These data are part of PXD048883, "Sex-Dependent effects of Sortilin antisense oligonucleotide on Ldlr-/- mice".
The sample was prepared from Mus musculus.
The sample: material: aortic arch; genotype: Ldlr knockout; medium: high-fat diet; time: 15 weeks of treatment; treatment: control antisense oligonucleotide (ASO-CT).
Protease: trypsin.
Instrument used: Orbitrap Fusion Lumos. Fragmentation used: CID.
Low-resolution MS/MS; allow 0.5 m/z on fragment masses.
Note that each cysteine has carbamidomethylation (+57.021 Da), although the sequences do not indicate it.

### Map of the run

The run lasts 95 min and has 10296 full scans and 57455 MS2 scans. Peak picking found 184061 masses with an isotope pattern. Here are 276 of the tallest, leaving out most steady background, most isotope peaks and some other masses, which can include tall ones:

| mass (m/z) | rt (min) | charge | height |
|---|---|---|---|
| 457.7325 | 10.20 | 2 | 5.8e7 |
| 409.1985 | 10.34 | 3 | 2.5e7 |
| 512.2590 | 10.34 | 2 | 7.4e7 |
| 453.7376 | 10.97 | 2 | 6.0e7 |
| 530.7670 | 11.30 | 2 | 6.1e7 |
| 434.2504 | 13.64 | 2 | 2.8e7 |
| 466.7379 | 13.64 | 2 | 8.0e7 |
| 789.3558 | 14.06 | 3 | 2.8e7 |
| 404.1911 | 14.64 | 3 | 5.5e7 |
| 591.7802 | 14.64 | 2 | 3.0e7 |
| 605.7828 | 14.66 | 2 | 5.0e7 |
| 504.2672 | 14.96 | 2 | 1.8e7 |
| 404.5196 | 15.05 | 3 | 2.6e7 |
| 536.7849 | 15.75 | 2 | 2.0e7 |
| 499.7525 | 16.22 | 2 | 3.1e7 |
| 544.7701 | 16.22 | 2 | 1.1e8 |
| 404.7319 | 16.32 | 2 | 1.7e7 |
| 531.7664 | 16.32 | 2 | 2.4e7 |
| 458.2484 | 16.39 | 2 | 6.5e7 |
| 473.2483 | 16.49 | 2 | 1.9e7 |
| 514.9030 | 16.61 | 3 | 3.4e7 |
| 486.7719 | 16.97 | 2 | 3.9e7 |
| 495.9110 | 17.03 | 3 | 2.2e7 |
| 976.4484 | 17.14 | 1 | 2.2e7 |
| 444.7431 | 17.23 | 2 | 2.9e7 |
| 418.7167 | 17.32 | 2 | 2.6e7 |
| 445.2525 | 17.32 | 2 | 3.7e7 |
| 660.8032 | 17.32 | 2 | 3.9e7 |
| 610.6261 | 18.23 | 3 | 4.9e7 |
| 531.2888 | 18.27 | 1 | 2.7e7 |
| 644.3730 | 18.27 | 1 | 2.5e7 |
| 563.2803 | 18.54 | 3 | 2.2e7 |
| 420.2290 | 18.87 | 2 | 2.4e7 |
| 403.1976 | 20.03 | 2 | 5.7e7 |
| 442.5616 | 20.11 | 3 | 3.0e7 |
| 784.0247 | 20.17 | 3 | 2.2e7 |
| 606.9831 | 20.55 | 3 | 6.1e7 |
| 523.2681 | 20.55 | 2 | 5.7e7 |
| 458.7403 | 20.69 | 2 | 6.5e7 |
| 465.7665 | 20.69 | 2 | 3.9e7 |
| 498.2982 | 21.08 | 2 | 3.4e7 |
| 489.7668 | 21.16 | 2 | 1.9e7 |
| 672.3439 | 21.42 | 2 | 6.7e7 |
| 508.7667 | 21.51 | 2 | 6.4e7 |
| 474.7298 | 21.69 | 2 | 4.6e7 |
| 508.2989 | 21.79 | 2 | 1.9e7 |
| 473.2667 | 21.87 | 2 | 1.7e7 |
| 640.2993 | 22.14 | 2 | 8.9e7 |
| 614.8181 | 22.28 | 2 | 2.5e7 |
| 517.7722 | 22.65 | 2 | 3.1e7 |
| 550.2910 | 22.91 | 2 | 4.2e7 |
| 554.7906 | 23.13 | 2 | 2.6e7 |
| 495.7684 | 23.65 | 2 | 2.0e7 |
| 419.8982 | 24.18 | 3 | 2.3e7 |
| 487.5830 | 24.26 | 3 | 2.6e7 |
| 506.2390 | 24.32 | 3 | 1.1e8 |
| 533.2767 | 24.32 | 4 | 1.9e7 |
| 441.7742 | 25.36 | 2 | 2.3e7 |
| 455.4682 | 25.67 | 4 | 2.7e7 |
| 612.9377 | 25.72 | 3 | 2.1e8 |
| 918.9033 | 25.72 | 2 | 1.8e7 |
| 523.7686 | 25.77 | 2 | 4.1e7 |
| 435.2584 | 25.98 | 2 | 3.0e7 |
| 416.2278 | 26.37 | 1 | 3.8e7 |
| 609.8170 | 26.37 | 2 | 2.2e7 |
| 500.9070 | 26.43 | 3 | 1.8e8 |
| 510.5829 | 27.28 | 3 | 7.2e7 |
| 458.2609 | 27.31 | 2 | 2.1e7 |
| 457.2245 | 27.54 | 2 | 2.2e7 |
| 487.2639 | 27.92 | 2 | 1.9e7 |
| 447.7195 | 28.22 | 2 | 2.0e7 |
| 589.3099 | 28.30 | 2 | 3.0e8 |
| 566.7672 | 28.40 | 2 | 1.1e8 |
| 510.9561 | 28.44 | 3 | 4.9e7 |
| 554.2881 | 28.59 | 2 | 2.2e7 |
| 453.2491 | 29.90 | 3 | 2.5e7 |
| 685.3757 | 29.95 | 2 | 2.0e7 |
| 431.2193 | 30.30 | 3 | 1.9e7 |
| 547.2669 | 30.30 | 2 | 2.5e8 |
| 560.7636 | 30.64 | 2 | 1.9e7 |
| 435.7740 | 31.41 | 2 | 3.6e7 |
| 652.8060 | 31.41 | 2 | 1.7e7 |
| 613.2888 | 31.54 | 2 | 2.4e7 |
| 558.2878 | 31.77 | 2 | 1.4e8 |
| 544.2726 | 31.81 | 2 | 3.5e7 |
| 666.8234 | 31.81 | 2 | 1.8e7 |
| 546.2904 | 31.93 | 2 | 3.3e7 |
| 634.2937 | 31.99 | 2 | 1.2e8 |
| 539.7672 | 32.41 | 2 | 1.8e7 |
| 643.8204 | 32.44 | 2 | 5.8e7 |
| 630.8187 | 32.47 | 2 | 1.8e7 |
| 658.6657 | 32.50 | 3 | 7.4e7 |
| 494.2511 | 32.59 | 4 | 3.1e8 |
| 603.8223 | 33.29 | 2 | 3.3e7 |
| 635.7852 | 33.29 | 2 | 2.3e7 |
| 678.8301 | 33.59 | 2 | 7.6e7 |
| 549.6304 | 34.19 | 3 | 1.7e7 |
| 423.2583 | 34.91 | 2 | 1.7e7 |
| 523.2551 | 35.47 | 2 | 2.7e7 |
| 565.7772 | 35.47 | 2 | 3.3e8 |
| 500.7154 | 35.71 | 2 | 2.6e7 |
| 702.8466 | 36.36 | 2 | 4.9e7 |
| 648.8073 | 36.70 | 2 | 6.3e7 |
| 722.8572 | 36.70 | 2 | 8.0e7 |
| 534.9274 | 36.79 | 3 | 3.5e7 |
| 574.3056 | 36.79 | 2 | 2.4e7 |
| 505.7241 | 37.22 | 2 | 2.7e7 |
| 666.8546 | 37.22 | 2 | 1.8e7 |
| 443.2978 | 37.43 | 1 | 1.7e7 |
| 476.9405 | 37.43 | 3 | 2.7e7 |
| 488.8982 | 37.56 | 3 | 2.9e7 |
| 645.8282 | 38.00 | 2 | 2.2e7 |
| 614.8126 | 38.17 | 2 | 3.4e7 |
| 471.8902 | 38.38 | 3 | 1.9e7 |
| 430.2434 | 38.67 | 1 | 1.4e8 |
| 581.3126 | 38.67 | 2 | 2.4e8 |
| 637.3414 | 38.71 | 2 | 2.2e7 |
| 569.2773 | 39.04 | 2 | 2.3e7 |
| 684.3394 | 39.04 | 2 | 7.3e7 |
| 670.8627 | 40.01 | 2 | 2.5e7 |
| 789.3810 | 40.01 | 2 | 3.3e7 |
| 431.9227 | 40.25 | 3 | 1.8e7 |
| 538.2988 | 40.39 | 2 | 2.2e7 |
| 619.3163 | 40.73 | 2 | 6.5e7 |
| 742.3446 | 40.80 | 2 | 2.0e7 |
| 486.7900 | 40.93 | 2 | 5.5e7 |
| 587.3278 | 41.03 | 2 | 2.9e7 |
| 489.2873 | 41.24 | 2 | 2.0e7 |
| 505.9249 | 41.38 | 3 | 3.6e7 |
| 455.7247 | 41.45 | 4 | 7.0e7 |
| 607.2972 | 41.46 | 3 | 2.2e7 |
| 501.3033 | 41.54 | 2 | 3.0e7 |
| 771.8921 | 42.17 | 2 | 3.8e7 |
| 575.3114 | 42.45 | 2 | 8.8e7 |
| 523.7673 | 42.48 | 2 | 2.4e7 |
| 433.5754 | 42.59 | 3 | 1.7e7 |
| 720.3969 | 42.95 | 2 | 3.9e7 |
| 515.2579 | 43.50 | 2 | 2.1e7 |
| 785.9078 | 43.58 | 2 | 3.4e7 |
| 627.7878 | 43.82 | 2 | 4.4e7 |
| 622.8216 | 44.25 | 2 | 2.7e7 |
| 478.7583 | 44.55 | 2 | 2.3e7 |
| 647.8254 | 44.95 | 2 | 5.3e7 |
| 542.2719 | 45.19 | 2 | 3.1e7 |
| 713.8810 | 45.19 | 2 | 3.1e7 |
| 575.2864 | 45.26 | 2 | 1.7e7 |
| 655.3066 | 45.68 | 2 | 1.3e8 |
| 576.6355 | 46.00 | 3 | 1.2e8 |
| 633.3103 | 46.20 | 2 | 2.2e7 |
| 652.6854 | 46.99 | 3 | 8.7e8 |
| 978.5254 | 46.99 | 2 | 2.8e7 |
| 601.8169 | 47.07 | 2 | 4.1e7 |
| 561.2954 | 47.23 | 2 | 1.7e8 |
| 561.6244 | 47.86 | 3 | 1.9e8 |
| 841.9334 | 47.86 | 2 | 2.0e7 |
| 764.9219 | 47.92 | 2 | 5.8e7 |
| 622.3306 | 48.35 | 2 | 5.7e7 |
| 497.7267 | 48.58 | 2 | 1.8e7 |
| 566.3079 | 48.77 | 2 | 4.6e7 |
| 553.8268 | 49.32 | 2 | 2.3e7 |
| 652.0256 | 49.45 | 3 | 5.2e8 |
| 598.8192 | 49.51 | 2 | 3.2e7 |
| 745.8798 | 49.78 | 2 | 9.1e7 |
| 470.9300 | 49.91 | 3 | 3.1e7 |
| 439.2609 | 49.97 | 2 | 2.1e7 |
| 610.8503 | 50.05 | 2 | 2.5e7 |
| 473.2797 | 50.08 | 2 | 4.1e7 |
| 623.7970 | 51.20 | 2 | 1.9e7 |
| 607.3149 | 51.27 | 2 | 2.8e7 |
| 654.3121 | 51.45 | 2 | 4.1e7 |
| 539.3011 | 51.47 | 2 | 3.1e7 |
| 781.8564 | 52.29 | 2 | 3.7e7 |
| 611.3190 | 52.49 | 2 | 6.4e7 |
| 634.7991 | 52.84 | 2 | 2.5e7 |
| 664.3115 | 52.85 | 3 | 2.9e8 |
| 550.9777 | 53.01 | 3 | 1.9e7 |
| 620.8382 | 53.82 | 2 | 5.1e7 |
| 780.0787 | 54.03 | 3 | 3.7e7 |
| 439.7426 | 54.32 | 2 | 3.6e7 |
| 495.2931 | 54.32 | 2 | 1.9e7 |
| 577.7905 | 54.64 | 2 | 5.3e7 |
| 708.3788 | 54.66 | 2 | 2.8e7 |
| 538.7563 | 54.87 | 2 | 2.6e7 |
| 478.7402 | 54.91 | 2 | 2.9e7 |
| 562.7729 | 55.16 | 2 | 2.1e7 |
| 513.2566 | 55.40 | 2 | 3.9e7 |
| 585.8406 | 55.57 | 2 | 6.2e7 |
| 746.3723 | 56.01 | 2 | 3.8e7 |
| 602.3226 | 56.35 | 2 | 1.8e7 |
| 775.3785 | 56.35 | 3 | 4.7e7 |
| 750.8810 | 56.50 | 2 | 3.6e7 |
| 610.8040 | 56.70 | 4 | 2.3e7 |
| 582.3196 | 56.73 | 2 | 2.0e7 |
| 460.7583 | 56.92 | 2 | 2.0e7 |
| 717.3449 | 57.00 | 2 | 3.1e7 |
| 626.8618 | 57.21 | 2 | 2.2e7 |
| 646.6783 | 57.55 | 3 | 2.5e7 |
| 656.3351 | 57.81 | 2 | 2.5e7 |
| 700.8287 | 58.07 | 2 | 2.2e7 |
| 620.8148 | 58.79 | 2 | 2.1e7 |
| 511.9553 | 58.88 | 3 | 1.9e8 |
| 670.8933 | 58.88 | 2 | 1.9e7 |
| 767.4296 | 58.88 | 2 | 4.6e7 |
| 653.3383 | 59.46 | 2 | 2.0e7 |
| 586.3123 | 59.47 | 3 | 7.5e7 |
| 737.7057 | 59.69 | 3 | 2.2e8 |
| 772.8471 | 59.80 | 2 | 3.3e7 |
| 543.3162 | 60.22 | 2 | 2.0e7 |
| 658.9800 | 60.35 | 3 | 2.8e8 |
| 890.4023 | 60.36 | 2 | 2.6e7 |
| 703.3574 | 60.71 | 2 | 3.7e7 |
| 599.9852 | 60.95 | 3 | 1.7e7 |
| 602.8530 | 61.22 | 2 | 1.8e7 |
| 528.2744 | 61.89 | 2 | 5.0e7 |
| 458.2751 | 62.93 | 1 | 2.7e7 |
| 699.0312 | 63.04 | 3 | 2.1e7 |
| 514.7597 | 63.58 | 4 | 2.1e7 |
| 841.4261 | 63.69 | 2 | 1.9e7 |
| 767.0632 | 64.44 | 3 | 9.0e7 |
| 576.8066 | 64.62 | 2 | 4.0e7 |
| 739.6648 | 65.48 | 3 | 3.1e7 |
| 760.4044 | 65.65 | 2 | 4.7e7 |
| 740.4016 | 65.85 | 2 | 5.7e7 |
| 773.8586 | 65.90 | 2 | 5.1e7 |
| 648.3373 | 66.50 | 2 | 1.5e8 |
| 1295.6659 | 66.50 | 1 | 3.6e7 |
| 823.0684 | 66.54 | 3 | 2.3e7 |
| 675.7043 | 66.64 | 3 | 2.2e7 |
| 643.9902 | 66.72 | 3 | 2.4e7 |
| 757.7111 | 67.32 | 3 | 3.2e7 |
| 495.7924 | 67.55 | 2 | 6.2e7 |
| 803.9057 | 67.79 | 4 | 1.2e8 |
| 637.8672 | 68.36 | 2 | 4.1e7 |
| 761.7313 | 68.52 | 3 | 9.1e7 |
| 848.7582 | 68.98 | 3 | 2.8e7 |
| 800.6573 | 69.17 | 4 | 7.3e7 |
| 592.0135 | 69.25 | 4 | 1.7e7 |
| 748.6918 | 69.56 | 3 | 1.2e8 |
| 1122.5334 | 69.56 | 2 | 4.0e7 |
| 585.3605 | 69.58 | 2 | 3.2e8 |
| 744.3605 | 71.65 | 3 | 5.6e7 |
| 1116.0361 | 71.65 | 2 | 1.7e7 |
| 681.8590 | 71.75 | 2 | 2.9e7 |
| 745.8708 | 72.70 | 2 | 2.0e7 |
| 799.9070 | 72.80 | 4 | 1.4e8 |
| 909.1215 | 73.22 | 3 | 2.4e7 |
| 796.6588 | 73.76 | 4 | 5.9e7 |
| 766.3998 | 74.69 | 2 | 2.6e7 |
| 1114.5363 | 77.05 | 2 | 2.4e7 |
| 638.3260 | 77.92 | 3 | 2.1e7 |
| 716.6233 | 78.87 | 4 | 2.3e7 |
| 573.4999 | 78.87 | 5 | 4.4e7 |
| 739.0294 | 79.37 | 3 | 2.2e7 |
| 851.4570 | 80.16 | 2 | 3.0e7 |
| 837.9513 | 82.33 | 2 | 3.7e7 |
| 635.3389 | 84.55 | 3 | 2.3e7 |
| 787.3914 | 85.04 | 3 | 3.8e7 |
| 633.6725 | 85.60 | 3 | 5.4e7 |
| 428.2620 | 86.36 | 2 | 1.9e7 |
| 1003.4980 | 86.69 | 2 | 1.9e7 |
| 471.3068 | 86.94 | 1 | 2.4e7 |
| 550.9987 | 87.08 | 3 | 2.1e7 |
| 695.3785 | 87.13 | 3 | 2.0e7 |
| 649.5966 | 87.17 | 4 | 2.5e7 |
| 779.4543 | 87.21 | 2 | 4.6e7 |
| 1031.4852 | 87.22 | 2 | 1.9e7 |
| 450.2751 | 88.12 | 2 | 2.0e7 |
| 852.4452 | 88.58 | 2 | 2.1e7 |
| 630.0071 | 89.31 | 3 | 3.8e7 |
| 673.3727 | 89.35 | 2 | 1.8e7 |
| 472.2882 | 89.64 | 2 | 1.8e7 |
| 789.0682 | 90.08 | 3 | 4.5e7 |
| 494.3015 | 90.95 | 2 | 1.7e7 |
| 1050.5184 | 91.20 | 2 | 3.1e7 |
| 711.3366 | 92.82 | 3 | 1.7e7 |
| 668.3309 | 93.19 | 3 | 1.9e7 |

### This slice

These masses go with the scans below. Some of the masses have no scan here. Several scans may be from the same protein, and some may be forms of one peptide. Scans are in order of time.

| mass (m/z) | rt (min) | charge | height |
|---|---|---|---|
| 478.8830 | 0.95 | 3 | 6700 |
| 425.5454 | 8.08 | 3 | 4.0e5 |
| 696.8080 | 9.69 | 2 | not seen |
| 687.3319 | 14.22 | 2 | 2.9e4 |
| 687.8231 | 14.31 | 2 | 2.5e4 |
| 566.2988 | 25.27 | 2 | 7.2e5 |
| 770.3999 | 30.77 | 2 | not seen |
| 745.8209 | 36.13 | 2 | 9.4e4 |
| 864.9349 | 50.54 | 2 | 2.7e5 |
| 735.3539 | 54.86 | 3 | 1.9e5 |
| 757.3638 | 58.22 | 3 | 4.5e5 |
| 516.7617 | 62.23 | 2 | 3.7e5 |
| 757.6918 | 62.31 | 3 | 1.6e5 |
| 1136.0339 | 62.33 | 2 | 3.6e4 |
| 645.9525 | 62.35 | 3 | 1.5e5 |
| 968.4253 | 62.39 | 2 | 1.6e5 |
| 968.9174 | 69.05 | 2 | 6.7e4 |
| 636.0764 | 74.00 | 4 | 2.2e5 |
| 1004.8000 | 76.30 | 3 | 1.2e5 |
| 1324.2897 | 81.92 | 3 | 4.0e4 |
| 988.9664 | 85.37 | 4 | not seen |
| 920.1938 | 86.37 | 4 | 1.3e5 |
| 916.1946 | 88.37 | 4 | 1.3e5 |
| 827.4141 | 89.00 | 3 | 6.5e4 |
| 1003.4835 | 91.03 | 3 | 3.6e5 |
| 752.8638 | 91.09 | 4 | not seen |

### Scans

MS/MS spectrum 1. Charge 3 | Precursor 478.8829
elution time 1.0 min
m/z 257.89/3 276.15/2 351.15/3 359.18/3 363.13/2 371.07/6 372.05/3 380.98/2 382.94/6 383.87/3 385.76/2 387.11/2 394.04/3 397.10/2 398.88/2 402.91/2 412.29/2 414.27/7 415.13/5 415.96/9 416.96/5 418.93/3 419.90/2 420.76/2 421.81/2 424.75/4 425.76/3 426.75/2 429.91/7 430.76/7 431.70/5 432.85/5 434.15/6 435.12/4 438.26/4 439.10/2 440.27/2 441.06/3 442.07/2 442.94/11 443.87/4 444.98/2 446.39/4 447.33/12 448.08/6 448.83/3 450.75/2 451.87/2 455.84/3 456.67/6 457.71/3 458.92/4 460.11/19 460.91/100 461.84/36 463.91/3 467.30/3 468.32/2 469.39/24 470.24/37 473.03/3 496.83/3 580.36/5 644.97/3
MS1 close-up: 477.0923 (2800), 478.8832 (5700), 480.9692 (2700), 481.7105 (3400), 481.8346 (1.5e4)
Identified fragments: 460.91 y7(2+)
ID: NKRDEEEEEEK
ID confidence: high, 95%
Protein: Calnexin (Canx, P35564)

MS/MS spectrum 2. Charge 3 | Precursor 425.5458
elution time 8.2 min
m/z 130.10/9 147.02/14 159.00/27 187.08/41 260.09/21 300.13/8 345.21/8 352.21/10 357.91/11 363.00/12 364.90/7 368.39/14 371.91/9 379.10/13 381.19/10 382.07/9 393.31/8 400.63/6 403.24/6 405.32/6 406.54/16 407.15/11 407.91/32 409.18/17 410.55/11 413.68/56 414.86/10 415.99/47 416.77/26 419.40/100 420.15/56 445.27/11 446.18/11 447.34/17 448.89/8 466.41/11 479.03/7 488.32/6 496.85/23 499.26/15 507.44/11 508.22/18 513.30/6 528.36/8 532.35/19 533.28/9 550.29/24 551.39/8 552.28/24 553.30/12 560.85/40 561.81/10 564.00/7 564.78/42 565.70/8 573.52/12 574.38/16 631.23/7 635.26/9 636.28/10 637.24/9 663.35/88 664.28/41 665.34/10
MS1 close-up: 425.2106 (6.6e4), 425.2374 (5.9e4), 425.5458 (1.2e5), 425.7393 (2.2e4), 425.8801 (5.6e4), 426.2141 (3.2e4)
Identified fragments: 147.02 y1 +K, 260.09 y2 +I, 445.27 y4 +QG, 631.23 y6 +EG, 573.52 y12(2+), 187.08 b2 +EG, 415.99 b9(2+), 508.22 b11(2+) +QG, 564.78 b12(2+) +I, 300.13 y3-NH3, 159.00 a2 or y3(2+), 419.40 precursor-H2O(3+)
ID: EGEGLGTEGQGIK
ID confidence: moderate, 65%
Competing matches: anything else, very low, 35%
Protein: SURP and G-patch domain-containing protein 1 (Sugp1, Q8CH02), if the peptide is right

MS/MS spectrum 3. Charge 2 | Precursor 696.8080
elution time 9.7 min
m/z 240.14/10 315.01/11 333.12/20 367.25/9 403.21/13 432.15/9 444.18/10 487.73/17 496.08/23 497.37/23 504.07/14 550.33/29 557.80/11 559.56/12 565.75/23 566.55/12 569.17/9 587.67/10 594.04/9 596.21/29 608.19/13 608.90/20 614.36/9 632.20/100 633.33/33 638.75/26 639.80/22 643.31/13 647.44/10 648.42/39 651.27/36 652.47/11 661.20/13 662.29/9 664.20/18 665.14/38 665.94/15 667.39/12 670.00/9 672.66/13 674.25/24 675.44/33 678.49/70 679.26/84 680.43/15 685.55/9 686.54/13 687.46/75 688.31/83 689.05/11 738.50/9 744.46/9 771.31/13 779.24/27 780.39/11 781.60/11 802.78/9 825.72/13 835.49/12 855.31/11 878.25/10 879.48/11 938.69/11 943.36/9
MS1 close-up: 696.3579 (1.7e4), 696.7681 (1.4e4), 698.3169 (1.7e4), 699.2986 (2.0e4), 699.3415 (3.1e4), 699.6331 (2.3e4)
Identified fragments: 432.15 y3 +QER, 632.20 y5 +EA, 779.24 y6 +M(+15.99), 878.25 y7 +V, 614.36 b5, 240.14 b2-H2O, 596.21 b5-H2O, 943.36 b8-H2O, 687.46 precursor-H2O(2+), 633.33 y5 M+1, 780.39 y6 M+1
ID: EQEQVM(+15.99)EAQER
ID confidence: very high, 98%
Protein: Guanylate-binding protein 3 (Gbp3, Q61107)

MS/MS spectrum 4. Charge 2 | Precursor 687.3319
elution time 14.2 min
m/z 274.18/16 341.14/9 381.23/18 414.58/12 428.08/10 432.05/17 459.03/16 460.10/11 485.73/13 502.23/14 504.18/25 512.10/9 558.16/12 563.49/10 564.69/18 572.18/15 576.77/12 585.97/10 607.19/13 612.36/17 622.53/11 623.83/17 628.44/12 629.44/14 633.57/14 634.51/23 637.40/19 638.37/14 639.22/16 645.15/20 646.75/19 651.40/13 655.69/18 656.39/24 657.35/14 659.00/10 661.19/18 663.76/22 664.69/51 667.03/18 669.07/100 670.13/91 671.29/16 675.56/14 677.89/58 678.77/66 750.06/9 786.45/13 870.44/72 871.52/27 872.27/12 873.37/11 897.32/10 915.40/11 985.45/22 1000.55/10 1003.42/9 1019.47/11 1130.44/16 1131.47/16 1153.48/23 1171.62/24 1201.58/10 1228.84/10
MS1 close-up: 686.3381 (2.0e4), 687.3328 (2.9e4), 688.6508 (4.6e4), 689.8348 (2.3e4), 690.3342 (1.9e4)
Identified fragments: 558.16 y5, 870.44 y8 +PSQ, 985.45 y9 +D, 1201.58 y11 +DT, 504.18 b5, 915.40 b9, 1130.44 b11 +SQ, 897.32 b9-H2O, 678.77 precursor-H2O(2+), 871.52 y8 M+1
ID: ATDTDPSQVSQPK
ID confidence: very high, 99%
Protein: EMILIN-2 (Emilin2, Q8K482)

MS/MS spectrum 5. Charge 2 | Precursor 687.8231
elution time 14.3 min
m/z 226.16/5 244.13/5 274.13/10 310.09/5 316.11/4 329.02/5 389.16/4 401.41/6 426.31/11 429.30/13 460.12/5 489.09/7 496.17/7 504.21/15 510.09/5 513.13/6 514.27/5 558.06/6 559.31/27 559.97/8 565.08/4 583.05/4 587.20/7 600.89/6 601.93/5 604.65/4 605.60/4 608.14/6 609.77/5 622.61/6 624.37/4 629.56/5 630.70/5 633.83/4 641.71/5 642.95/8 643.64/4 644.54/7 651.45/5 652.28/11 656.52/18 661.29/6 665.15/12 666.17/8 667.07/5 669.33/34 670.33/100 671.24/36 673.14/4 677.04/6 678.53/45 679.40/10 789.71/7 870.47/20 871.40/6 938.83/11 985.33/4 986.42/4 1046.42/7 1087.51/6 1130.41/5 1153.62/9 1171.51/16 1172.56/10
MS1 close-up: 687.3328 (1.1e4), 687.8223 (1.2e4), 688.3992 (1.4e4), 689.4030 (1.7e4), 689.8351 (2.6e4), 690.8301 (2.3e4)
Identified fragments: 244.13 y2 +PK, 460.12 y4 +SQ(+0.98), 559.31 y5 +V, 1087.51 y10, 652.28 y12(2+) +TD, 389.16 b4, 504.21 b5 +D, 226.16 y2-H2O, 985.33 b10-NH3, 670.33 b7-H2O or y6-NH3, 678.53 precursor-H2O(2+)
ID: ATDTDPSQVSQ(+0.98)PK
ID confidence: high, 90%
Protein: EMILIN-2 (Emilin2, Q8K482)

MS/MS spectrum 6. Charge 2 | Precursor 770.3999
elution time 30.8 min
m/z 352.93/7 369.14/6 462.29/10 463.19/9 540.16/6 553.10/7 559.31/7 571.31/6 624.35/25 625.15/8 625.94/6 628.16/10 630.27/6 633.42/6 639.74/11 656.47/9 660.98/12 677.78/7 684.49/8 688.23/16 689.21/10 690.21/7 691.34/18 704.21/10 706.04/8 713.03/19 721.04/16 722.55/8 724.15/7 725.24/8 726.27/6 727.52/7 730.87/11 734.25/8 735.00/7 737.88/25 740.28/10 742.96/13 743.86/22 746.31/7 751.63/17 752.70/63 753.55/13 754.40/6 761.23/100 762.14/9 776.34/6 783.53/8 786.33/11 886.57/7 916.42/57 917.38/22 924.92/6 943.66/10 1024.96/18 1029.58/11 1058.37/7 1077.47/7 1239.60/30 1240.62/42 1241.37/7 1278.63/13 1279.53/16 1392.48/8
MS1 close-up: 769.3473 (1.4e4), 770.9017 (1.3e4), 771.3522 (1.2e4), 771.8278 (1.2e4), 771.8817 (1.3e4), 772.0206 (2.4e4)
Identified fragments: 916.42 y8, 1029.58 y9 +L, 1239.60 y11 +PL, 684.49 y12(2+) +K, 713.03 y13(2+) +G, 624.35 b6, 1278.63 a12, 761.23 precursor-H2O(2+), 625.15 b6 M+1, 917.38 y8 M+1
ID: DGKPLLPEPEETSK
ID confidence: very high, 99%
Protein: Calpastatin (Cast, P51125)

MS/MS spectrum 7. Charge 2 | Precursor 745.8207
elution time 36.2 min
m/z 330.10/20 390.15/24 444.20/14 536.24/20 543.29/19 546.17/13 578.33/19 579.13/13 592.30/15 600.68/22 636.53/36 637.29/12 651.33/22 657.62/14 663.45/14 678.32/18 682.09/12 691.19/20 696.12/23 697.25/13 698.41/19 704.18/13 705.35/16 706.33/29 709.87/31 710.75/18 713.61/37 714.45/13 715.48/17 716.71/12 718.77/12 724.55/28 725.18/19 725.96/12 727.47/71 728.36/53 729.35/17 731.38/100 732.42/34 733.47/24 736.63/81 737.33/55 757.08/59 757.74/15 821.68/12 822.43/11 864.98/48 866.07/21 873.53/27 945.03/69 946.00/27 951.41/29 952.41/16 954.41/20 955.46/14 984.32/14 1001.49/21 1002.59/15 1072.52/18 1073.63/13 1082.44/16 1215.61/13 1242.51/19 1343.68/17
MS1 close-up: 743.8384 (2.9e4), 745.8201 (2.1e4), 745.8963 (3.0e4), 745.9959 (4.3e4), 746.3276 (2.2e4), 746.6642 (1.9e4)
Identified fragments: 731.38 y7, 951.41 y9 +GY, 1082.44 y10 +M, 1242.51 y11 +C, 1343.68 y12 +T, 736.63 precursor-H2O(2+), 732.42 y7 M+1, 952.41 y9 M+1
ID: M(+15.99)TCMGYPGTTLDK
ID confidence: high, 90%
Protein: Alpha-N-acetylgalactosaminidase (Naga, Q9QWR8)

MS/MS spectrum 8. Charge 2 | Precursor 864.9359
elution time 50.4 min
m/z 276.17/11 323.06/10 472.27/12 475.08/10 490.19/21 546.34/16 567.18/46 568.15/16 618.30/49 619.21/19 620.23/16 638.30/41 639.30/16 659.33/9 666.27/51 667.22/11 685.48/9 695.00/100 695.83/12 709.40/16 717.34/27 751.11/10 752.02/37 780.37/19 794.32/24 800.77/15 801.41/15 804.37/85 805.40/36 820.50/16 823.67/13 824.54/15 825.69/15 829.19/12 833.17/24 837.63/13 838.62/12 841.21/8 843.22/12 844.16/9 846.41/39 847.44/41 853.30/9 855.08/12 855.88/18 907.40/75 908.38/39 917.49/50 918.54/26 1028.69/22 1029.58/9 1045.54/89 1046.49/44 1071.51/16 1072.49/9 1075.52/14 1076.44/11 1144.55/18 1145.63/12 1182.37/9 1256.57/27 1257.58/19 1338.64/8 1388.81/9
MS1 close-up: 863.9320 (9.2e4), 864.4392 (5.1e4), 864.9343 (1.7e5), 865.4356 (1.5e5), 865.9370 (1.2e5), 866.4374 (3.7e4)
Identified fragments: 276.17 y2 +TR, 490.19 y4 +DV, 618.30 y5 +Q, 717.34 y6 +V, 804.37 y7 +S, 917.49 y8 +L, 1045.54 y9 +Q, 1144.55 y10 +V, 1388.81 y12 +PM(+15.99), 695.00 y12(2+), 752.02 y13(2+) +N, 472.27 y4-H2O, 323.06 b3-H2O, 567.18 b5-H2O, 666.27 b6-H2O, 794.32 b7-H2O, 907.40 b8-H2O, 855.88 precursor-H2O(2+), 619.21 y5 M+1, 805.40 y7 M+1, 908.38 b8-H2O M+1, 918.54 y8 M+1, 1046.49 y9 M+1, 1145.63 y10 M+1
ID: EPNPM(+15.99)VQLSVQDVTR
ID confidence: very high, 99%
Protein: Extended synaptotagmin-1 (Esyt1, Q3U7R1)

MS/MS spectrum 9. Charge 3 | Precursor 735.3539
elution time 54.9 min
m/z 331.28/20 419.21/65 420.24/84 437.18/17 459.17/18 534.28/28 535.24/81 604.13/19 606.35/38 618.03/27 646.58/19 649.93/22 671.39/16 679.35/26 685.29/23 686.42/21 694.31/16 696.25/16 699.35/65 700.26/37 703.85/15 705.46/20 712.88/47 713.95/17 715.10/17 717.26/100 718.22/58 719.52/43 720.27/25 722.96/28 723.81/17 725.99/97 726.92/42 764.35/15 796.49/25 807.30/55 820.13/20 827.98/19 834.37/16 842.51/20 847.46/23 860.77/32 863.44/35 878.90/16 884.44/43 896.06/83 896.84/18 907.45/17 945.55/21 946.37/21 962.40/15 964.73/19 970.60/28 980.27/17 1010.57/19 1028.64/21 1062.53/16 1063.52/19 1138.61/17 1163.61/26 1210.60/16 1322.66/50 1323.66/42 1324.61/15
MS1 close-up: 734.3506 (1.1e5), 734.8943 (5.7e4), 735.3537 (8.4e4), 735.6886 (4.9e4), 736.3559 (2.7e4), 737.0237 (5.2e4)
Identified fragments: 437.18 y3 +CTR(+0.98), 679.35 y5 +EI, 807.30 y6 +Q, 696.25 y12(2+), 796.49 y14(2+) +IS, 860.77 y15(2+) +Q, 896.06 y16(2+) +A, 945.55 y17(2+) +V, 649.93 b14(2+), 699.35 b15(2+) +V, 827.98 b17(2+) +QE, 964.73 b19(2+) +IC, 946.37 y8-NH3, 884.44 b10 or b18(2+)
ID: GADAVAQISAHYGGVQEICTR(+0.98)
ID confidence: high, 90%
Protein: Plasma membrane calcium-transporting ATPase 4 (Atp2b4, Q6Q477)

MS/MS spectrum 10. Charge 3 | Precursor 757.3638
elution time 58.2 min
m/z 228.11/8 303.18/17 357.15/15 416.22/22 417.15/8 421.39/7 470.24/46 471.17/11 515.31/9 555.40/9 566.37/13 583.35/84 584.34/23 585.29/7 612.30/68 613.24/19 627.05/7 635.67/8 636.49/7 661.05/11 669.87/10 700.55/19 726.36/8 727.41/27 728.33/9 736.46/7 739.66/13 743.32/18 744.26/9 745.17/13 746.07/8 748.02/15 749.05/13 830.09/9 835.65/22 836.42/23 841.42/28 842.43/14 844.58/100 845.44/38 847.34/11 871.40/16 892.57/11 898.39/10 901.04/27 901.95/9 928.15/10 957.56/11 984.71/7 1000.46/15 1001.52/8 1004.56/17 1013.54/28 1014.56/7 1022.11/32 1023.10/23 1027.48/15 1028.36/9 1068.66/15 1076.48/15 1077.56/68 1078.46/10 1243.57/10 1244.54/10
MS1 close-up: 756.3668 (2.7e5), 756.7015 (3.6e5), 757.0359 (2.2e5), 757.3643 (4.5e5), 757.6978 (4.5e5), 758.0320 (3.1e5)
Identified fragments: 303.18 y2 +QR, 416.22 y3 +L, 515.31 y4 +V, 612.30 y5 +P, 727.41 y6 +D, 841.42 y7 +N, 421.39 y7(2+), 1027.48 y9 +GE, 635.67 y11(2+) +NE, 700.55 y12(2+) +E, 844.58 y14(2+) +CQ, 901.04 y15(2+) +I, 957.56 y16(2+) +L, 1022.11 y17(2+) +E, 228.11 b2 +NI, 357.15 b3 +E, 470.24 b4 +L, 583.35 b5 +I, 743.32 b6 +C, 871.40 b7 +Q, 1000.46 b8 +E, 1243.57 b10 +NE, 830.09 b14(2+), 928.15 b16(2+) +PV, 984.71 b17(2+) +L, 726.36 b6-NH3, 417.15 y3 M+1, 471.17 b4 M+1, 584.34 b5 M+1, 613.24 y5 M+1, 728.33 y6 M+1, 744.26 b6 M+1, 842.43 y7 M+1, 1001.52 b8 M+1, 1028.36 y9 M+1
ID: NIELICQENEGENDPVLQR
ID confidence: very high, 99%
Protein: Microtubule-associated protein RP/EB family member 1 (Mapre1, Q61166)

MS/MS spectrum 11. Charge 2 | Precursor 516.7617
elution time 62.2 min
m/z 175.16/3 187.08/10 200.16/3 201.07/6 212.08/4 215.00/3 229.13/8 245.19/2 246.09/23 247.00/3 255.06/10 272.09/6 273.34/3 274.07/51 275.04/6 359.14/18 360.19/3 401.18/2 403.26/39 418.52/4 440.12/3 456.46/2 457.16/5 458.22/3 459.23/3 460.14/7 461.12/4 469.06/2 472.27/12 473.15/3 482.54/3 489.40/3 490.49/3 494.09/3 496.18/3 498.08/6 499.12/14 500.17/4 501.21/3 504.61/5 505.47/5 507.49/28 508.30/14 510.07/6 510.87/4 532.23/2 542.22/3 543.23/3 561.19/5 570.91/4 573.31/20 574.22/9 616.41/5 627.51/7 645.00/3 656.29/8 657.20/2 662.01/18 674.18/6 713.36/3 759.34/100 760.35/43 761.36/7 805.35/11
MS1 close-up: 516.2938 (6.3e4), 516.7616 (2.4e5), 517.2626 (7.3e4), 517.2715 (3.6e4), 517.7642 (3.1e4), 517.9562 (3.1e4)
Identified fragments: 359.14 y3 +PDK, 472.27 y4 +L, 573.31 y5 +T, 759.34 y6 +W, 274.07 b2 +SW, 460.14 b3 +W, 561.19 b4 +T, 543.23 b4-H2O, 656.29 b5-H2O, 246.09 a2, 507.49 precursor-H2O(2+), 360.19 y3 M+1, 574.22 y5 M+1, 657.20 b5-H2O M+1, 760.35 y6 M+1
ID: SWWTLPDK
ID confidence: very high, 99%
Protein: Epithelial membrane protein 3 (Emp3, O35912)

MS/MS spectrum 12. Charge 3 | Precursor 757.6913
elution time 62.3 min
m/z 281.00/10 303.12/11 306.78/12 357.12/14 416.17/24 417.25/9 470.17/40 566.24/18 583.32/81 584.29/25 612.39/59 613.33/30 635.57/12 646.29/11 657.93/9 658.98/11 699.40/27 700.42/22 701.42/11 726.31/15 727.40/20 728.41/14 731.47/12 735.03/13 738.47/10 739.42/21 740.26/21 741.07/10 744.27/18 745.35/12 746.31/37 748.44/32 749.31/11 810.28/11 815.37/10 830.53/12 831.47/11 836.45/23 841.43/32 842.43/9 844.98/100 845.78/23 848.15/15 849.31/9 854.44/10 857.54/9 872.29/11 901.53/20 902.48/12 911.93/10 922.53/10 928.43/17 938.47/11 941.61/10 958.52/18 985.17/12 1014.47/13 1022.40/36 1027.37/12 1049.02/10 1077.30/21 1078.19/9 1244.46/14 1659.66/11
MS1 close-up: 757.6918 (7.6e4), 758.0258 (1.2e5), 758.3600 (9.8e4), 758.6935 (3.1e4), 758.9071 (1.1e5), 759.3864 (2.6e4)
Compared with scan 10, this peptide measures about 0.98 Da heavier. Shared peaks include that scan's y3, y5, y6, y7, y9, y14(2+), y15(2+) and y17(2+).
Identified fragments: 303.12 y2 +QR, 416.17 y3 +L, 612.39 y5 +PV, 306.78 y5(2+), 727.40 y6 +D, 841.43 y7 +N, 1027.37 y9 +GE, 844.98 y14(2+), 901.53 y15(2+) +I, 1022.40 y17(2+) +EL, 357.12 b3 +NIE, 470.17 b4 +L, 583.32 b5 +I, 872.29 b7 +CQ(+0.98), 1244.46 b10 +ENE, 1659.66 b14, 830.53 b14(2+), 928.43 b16(2+) +PV, 985.17 b17(2+) +L, 1049.02 b18(2+) +Q, 566.24 b5-NH3, 726.31 b6-NH3, 854.44 b7-H2O, 417.25 y3 M+1, 584.29 b5 M+1, 613.33 y5 M+1, 842.43 y7 M+1
ID: NIELICQ(+0.98)ENEGENDPVLQR
ID confidence: high, 90%
Competing matches: NIELICQEN(+0.98)EGENDPVLQR, very low, 10%
Protein: Microtubule-associated protein RP/EB family member 1 (Mapre1, Q61166)

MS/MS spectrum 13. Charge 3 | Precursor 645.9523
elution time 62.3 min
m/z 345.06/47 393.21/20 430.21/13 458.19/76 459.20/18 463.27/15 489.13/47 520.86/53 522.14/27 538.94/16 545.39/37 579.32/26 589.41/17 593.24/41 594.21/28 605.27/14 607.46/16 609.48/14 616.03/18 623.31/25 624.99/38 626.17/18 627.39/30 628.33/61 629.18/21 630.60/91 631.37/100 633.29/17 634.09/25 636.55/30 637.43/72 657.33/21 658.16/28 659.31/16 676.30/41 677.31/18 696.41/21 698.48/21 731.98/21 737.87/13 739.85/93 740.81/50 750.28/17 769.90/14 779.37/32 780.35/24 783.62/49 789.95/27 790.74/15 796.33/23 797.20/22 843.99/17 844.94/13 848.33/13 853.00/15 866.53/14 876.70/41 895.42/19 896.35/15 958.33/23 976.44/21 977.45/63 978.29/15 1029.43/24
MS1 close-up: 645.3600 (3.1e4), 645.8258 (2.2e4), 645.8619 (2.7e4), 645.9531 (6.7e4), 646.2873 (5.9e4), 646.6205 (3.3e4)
Identified fragments: 393.21 y3 +FAR, 522.14 y4 +E, 593.24 y5 +A, 779.37 y7 +GE, 520.86 y9(2+) +NM(+15.99), 630.60 y11(2+) +GY, 696.41 y12(2+) +M, 739.85 y13(2+) +S, 796.33 y14(2+) +I, 853.00 y15(2+) +L, 345.06 b3 +ACL, 458.19 b4 +I, 545.39 b5 +S, 676.30 b6 +M, 579.32 b10(2+), 658.16 b6-H2O, 459.20 b4 M+1, 677.31 b6 M+1
ID: ACLISMGYNM(+15.99)GEAEFAR
ID confidence: very high, 98%
Protein: F-actin cross-linking protein (Actn1, A1BN54)

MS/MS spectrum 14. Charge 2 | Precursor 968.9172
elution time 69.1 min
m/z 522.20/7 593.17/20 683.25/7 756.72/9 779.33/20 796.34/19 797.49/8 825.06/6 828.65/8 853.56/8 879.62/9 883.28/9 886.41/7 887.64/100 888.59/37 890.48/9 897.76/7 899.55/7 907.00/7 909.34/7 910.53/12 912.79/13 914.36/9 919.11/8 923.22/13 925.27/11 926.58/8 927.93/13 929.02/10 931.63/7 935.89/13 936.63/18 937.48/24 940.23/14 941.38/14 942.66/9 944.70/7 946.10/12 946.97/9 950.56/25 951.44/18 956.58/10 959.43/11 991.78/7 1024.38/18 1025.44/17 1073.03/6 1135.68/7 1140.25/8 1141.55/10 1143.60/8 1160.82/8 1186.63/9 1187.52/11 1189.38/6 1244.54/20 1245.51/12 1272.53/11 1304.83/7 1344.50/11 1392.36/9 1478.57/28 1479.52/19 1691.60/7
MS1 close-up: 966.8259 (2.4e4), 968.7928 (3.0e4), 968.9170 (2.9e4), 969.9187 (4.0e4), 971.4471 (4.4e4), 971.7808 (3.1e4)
Relative to scan 13, the neutral mass is about 0.98 Da heavier. Shared peaks include scan 13's y4, y5 and y7.
Identified fragments: 522.20 y4, 593.17 y5 +A, 779.33 y7 +GE, 910.53 y8 +M, 1025.44 y9 +N(+0.98), 1245.51 y11 +GY, 853.56 y15(2+), 1344.50 b12, 1691.60 b15 +AEF, 1187.52 a11
ID: ACLISM(+15.99)GYN(+0.98)MGEAEFAR
ID confidence: moderate, 70%
Competing matches: anything else, very low, 30%
Protein: F-actin cross-linking protein (Actn1, A1BN54), if the peptide is right

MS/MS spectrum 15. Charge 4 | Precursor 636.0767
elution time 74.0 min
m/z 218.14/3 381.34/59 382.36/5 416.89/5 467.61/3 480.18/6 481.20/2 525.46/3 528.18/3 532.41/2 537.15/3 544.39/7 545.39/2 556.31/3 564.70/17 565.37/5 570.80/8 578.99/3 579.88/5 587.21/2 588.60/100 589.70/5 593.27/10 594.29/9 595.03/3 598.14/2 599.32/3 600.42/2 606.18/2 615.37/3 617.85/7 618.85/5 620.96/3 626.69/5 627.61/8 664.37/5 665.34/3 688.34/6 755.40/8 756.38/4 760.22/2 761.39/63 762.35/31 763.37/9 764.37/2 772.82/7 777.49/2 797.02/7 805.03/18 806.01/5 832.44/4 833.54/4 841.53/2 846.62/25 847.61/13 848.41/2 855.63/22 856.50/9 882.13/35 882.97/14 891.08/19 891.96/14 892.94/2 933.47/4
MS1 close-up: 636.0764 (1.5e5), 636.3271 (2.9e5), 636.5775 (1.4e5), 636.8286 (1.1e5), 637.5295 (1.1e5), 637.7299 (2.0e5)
Identified fragments: 218.14 y2 +AK, 480.18 y4 +FD, 593.27 y5 +L, 664.37 y6 +A, 761.39 y7 +P, 381.34 y7(2+), 832.44 y8 +A, 933.47 y9 +T, 755.40 b14(2+), 805.03 b15(2+) +V, 855.63 b16(2+) +T, 891.08 b17(2+) +A, 846.62 b16-H2O(2+), 882.13 b17-H2O(2+), 481.20 y4 M+1, 665.34 y6 M+1, 762.35 y7 M+1
ID: GDLSGHFEHVM(+15.99)VALVTAPALFDAK
ID confidence: high, 90%
Protein: Annexin A3 (Anxa3, O35639)

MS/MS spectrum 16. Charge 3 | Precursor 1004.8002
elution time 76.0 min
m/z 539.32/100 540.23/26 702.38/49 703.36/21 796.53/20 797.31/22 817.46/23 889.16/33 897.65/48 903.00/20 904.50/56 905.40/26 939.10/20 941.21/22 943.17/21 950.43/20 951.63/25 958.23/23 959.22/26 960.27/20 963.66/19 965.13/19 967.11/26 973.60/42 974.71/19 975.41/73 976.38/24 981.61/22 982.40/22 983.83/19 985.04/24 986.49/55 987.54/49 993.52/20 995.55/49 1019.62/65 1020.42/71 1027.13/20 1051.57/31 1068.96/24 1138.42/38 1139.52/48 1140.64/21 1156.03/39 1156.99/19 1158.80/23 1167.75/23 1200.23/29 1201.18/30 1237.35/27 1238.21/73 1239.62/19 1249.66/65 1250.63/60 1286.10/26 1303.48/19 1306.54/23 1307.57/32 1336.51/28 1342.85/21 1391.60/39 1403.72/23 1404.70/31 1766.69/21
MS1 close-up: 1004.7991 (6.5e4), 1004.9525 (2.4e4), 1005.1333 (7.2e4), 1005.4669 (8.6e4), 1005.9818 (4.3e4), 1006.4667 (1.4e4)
Identified fragments: no ion series assigned
ID: no reliable match

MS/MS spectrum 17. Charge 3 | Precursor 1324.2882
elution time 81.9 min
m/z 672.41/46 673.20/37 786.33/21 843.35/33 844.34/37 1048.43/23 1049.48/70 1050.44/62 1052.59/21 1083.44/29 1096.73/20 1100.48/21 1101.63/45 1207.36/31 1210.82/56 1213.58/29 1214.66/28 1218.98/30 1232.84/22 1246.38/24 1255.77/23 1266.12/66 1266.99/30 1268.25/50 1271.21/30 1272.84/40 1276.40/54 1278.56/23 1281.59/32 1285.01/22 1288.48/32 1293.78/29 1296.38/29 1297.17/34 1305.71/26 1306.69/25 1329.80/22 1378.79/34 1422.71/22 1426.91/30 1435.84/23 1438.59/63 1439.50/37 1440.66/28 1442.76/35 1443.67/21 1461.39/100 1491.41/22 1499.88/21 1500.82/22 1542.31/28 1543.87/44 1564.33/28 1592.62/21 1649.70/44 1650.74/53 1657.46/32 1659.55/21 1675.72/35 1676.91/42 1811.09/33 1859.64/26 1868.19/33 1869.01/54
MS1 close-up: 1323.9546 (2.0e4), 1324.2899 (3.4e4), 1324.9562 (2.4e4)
Identified fragments: 672.41 y6, 786.33 y7 +N, 843.35 y8 +G, 1100.48 y10 +QE, 1213.58 y11 +I, 1675.72 y15, 1266.12 y23(2+), 1049.48 b9, 1438.59 b12 +PEY, 1083.44 b19(2+), 1378.79 b24(2+), 1592.62 b28(2+), 1649.70 b29(2+) +N, 1868.19 b33(2+), 1439.50 b12 M+1, 1676.91 y15 M+1
ID: SSIHTFM(+15.99)TQPEYPADDELSQSFLDIQEGNPELVSK selected as M+2
ID confidence: low, 50%
Competing matches: SSIHTFM(+15.99)TQPEYPADDELSQSFLDIQ(+0.98)EGNPELVSK selected as M+1, very low, 25%; SSIHTFM(+15.99)TQPEYPADDELSQSFLDIQEGN(+0.98)PELVSK selected as M+1, very low, 5%; anything else, very low, 20%
Protein: Plasma membrane calcium-transporting ATPase 4 (Atp2b4, Q6Q477)

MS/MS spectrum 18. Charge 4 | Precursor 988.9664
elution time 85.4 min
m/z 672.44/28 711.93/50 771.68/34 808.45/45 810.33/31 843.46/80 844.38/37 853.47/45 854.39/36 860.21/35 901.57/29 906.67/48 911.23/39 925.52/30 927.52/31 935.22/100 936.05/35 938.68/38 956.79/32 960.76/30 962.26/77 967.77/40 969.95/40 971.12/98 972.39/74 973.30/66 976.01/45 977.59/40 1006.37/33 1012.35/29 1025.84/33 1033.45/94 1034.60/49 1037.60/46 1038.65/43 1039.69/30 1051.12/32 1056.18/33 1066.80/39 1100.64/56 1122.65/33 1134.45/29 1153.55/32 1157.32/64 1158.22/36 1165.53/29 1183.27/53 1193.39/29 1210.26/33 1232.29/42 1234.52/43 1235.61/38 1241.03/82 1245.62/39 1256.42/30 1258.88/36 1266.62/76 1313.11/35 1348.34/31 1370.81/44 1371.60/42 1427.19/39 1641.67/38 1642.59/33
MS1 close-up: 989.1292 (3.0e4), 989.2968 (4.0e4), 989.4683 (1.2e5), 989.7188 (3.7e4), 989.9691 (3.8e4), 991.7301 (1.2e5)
Identified fragments: 672.44 y6, 843.46 y8 +GN, 972.39 y9 +E, 1100.64 y10 +Q, 1033.45 b9, 711.93 b12(2+) +PEY, 853.47 b15(2+) +PAD, 1183.27 b21(2+), 1256.42 b22(2+) +F, 1313.11 b23(2+) +L, 1370.81 b24(2+) +D, 1427.19 b25(2+) +I, 1641.67 b29(2+), 844.38 y8 M+1, 1034.60 b9 M+1
ID: SSIHTFMTQPEYPADDELSQSFLDIQEGNPELVSK
ID confidence: high, 90%
Protein: Plasma membrane calcium-transporting ATPase 4 (Atp2b4, Q6Q477)

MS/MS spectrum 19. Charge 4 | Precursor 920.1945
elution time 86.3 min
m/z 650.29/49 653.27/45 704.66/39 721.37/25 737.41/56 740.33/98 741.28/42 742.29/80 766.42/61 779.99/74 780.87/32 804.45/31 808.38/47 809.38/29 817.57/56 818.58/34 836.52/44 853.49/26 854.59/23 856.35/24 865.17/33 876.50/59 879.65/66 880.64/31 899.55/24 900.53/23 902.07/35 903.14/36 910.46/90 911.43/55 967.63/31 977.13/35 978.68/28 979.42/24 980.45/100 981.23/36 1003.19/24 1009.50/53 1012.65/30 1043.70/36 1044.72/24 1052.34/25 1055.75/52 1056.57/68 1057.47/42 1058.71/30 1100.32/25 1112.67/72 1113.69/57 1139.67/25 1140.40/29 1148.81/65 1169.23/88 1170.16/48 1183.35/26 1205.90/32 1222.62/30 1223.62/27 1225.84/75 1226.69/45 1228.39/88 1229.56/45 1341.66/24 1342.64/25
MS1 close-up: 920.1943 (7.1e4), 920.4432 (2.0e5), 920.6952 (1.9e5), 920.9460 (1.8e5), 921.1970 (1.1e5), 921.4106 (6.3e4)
Identified fragments: 653.27 y5, 740.33 y6 +S, 853.49 y7 +L, 910.46 y8 +G, 1228.39 y11 +GNF, 1341.66 y12 +I, 721.37 b6, 876.50 b16(2+), 1112.67 b20(2+), 1169.23 b21(2+) +L, 1225.84 b22(2+) +I, 1139.67 b31(3+), 899.55 b8-H2O, 741.28 y6 M+1, 911.43 y8 M+1, 1229.56 y11 M+1, 1342.64 y12 M+1
ID: HQDVLQPVAGPGHWNDPDM(+15.99)LLIGNFGLSFDESR
ID confidence: high, 90%
Protein: Alpha-N-acetylgalactosaminidase (Naga, Q9QWR8)

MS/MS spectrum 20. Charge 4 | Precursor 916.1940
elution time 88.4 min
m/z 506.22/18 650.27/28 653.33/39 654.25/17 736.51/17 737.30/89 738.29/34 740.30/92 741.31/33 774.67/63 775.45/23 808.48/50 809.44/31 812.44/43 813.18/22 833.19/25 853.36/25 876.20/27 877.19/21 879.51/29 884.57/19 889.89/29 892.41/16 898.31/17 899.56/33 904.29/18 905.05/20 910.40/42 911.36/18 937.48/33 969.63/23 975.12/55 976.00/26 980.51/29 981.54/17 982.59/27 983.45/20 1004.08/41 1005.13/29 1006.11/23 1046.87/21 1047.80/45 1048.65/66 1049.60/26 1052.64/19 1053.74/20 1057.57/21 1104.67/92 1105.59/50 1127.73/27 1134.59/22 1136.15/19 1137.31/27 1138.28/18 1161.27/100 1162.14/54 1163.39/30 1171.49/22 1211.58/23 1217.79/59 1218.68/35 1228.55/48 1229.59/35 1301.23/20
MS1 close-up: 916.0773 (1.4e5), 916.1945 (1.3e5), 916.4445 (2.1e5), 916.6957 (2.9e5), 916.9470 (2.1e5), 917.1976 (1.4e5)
Compared with scan 19, the neutral mass is about 16.00 Da lighter. Recurring here: scan 19's y5, y6, y7, y8 and y11. Moved by the same mass, divided by the ion's charge: that scan's b20(2+) to 1104.67, b21(2+) to 1161.27, b22(2+) to 1217.79.
Identified fragments: 506.22 y4, 653.33 y5 +F, 740.30 y6 +S, 853.36 y7 +L, 910.40 y8 +G, 1057.57 y9 +F, 1171.49 y10 +N, 1228.55 y11 +G, 982.59 b18(2+), 1047.80 b19(2+) +M, 1104.67 b20(2+) +L, 1161.27 b21(2+) +L, 774.67 b21(3+), 1217.79 b22(2+) +I, 812.44 b22(3+), 937.48 b26(3+), 1004.08 b28(3+) +LS, 1211.58 y11-NH3, 892.41 y8-H2O or y24(3+), 1163.39 y20(2+) or b32(3+), 654.25 y5 M+1, 741.31 y6 M+1, 911.36 y8 M+1, 1229.59 y11 M+1
ID: HQDVLQPVAGPGHWNDPDMLLIGNFGLSFDESR
ID confidence: very high, 99%
Protein: Alpha-N-acetylgalactosaminidase (Naga, Q9QWR8)

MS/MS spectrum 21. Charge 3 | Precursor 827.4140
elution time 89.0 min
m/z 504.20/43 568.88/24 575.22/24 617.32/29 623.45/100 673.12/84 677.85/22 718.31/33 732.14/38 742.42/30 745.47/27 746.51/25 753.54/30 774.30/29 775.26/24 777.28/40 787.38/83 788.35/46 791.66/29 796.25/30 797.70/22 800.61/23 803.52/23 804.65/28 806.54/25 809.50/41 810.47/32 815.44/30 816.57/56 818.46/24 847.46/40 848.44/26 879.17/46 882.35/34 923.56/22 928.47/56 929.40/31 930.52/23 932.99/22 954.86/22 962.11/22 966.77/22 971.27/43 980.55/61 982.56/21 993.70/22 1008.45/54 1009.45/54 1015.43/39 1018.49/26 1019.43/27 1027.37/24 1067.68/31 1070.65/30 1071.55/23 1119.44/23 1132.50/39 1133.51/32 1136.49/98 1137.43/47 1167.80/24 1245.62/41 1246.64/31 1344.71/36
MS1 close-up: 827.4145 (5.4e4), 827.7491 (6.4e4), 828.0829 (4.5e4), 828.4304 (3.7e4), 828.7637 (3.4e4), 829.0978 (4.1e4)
Identified fragments: 504.20 y4, 617.32 y5 +L, 718.31 y6 +T, 847.46 y7 +E, 1136.49 y9 +Q(+0.98)C, 568.88 y9(2+), 732.14 y12(2+) +NLV, 1027.37 y17(2+), 1070.65 y18(2+) +S, 742.42 b8, 1018.49 b10 +YL, 1132.50 b11 +N, 1245.62 b12 +L, 623.45 b12(2+), 1344.71 b13 +V, 673.12 b13(2+), 882.35 b16(2+) +Q(+0.98)CE, 1119.44 y9-NH3, 923.56 b17-H2O(2+), 1167.80 b21(2+) or y20-H2O(2+), 848.44 y7 M+1, 1133.51 b11 M+1, 1137.43 y9 M+1, 1246.64 b12 M+1
ID: AGVLSQADYLNLVQ(+0.98)CETLEDLK
ID confidence: low, 55%
Competing matches: anything else, low, 45%
Protein: V-type proton ATPase subunit d 1 (Atp6v0d1, P51863), if the peptide is right

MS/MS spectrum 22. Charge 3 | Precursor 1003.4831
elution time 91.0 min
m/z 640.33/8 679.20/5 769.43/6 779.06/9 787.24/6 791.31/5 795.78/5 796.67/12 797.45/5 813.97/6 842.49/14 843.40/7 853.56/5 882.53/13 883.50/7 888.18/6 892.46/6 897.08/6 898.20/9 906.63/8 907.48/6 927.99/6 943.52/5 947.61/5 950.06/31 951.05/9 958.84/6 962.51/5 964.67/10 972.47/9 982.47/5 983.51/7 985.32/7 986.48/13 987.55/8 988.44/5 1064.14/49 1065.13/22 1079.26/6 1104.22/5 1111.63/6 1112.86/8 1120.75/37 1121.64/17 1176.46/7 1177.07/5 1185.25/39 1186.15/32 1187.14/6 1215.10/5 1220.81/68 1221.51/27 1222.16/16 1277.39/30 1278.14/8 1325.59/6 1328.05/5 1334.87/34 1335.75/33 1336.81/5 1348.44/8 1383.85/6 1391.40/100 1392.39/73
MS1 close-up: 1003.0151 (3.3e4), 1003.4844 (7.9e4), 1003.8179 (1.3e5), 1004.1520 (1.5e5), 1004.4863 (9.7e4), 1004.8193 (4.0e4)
Identified fragments: 892.46 y7, 842.49 y14(2+), 906.63 y15(2+) +Q, 950.06 y16(2+) +S, 1064.14 y18(2+) +DL, 1120.75 y19(2+) +I, 1185.25 y20(2+) +E, 1220.81 y21(2+) +A, 1277.39 y22(2+) +L, 1334.87 y23(2+) +D, 1391.40 y24(2+) +L, 640.33 b6, 769.43 b7 +E, 882.53 b8 +I, 883.50 b8 M+1
ID: VQLDLAEIDLSQGAAQWYDLMDDRDK
ID confidence: very high, 99%
Protein: Extended synaptotagmin-1 (Esyt1, Q3U7R1)

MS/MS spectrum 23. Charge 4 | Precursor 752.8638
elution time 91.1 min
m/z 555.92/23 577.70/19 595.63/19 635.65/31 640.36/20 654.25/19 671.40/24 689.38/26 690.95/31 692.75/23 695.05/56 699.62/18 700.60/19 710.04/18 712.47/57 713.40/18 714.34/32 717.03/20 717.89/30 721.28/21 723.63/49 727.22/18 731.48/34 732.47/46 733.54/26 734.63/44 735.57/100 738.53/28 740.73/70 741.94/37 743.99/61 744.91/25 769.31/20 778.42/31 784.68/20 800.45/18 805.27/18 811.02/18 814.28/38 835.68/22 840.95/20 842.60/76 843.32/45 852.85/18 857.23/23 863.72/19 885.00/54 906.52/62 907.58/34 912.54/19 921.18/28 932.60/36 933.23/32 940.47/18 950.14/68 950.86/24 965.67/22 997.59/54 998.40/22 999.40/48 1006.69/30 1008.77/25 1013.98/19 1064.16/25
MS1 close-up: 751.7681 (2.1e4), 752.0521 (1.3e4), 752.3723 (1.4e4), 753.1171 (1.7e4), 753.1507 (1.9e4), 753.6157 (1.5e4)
The same neutral mass as scan 22, in a different charge state and at about the same time. Recurring here: that scan's b6, b7, y14(2+), y15(2+), y16(2+) and y18(2+).
Identified fragments: 842.60 y14(2+), 906.52 y15(2+) +Q, 950.14 y16(2+) +S, 1006.69 y17(2+) +L, 1064.16 y18(2+) +D, 640.36 b6, 769.31 b7 +E, 997.59 b9 +ID, 814.28 y13(2+) or y21(3+), 998.40 b9 M+1
ID: VQLDLAEIDLSQGAAQWYDLMDDRDK
ID confidence: high, 90%
Protein: Extended synaptotagmin-1 (Esyt1, Q3U7R1)

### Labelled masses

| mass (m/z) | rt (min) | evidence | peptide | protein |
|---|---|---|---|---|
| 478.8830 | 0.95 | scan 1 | NKRDEEEEEEK | Canx |
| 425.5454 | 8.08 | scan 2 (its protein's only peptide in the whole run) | EGEGLGTEGQGIK (uncertain) | Sugp1, if the peptide is right (rests on one peptide) |
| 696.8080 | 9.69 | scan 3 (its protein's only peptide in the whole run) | EQEQVM(+15.99)EAQER | Gbp3 (rests on one peptide) |
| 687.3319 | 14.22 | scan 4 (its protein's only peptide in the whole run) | ATDTDPSQVSQPK | Emilin2 (rests on one peptide) |
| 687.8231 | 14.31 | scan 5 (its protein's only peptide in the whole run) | ATDTDPSQVSQ(+0.98)PK | Emilin2 (rests on one peptide) |
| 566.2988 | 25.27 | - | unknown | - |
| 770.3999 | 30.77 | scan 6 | DGKPLLPEPEETSK | Cast |
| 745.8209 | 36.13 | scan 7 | M(+15.99)TCMGYPGTTLDK | Naga |
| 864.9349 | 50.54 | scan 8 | EPNPM(+15.99)VQLSVQDVTR | Esyt1 |
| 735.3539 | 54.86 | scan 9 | GADAVAQISAHYGGVQEICTR(+0.98) | Atp2b4 |
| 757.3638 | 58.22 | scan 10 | NIELICQENEGENDPVLQR | Mapre1 |
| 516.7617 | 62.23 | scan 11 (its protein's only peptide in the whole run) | SWWTLPDK | Emp3 (rests on one peptide) |
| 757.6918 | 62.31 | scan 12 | NIELICQ(+0.98)ENEGENDPVLQR (site uncertain) | Mapre1 |
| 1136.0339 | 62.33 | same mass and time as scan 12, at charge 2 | NIELICQ(+0.98)ENEGENDPVLQR (site uncertain) | Mapre1 |
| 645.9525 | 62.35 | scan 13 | ACLISMGYNM(+15.99)GEAEFAR | Actn1 |
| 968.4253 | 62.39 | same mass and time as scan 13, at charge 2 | ACLISMGYNM(+15.99)GEAEFAR | Actn1 |
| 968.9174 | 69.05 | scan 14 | ACLISM(+15.99)GYN(+0.98)MGEAEFAR (uncertain) | Actn1, if the peptide is right |
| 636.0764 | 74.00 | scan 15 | GDLSGHFEHVM(+15.99)VALVTAPALFDAK | Anxa3 |
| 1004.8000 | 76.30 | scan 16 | unknown | - |
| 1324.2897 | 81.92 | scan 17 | SSIHTFM(+15.99)TQPEYPADDELSQSFLDIQEGNPELVSK selected as M+2 (uncertain) | Atp2b4 |
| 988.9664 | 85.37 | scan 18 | SSIHTFMTQPEYPADDELSQSFLDIQEGNPELVSK | Atp2b4 |
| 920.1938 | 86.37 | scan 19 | HQDVLQPVAGPGHWNDPDM(+15.99)LLIGNFGLSFDESR | Naga |
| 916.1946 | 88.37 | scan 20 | HQDVLQPVAGPGHWNDPDMLLIGNFGLSFDESR | Naga |
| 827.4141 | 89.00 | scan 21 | AGVLSQADYLNLVQ(+0.98)CETLEDLK (uncertain) | Atp6v0d1, if the peptide is right |
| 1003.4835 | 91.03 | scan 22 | VQLDLAEIDLSQGAAQWYDLMDDRDK | Esyt1 |
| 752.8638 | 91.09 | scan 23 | VQLDLAEIDLSQGAAQWYDLMDDRDK | Esyt1 |

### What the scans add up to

- Scans 7, 19 and 20: 2 peptides of Alpha-N-acetylgalactosaminidase (Naga, Q9QWR8). These scans cover residues 125-137 and 235-267 of its 415 residues.
- Scans 8, 22 and 23: 2 peptides of Extended synaptotagmin-1 (Esyt1, Q3U7R1). These scans cover residues 488-502 and 1064-1089 of its 1092 residues.
- Scans 9, 17 and 18: 2 peptides of Plasma membrane calcium-transporting ATPase 4 (Atp2b4, Q6Q477). These scans cover residues 37-57 and 1125-1159 of its 1205 residues.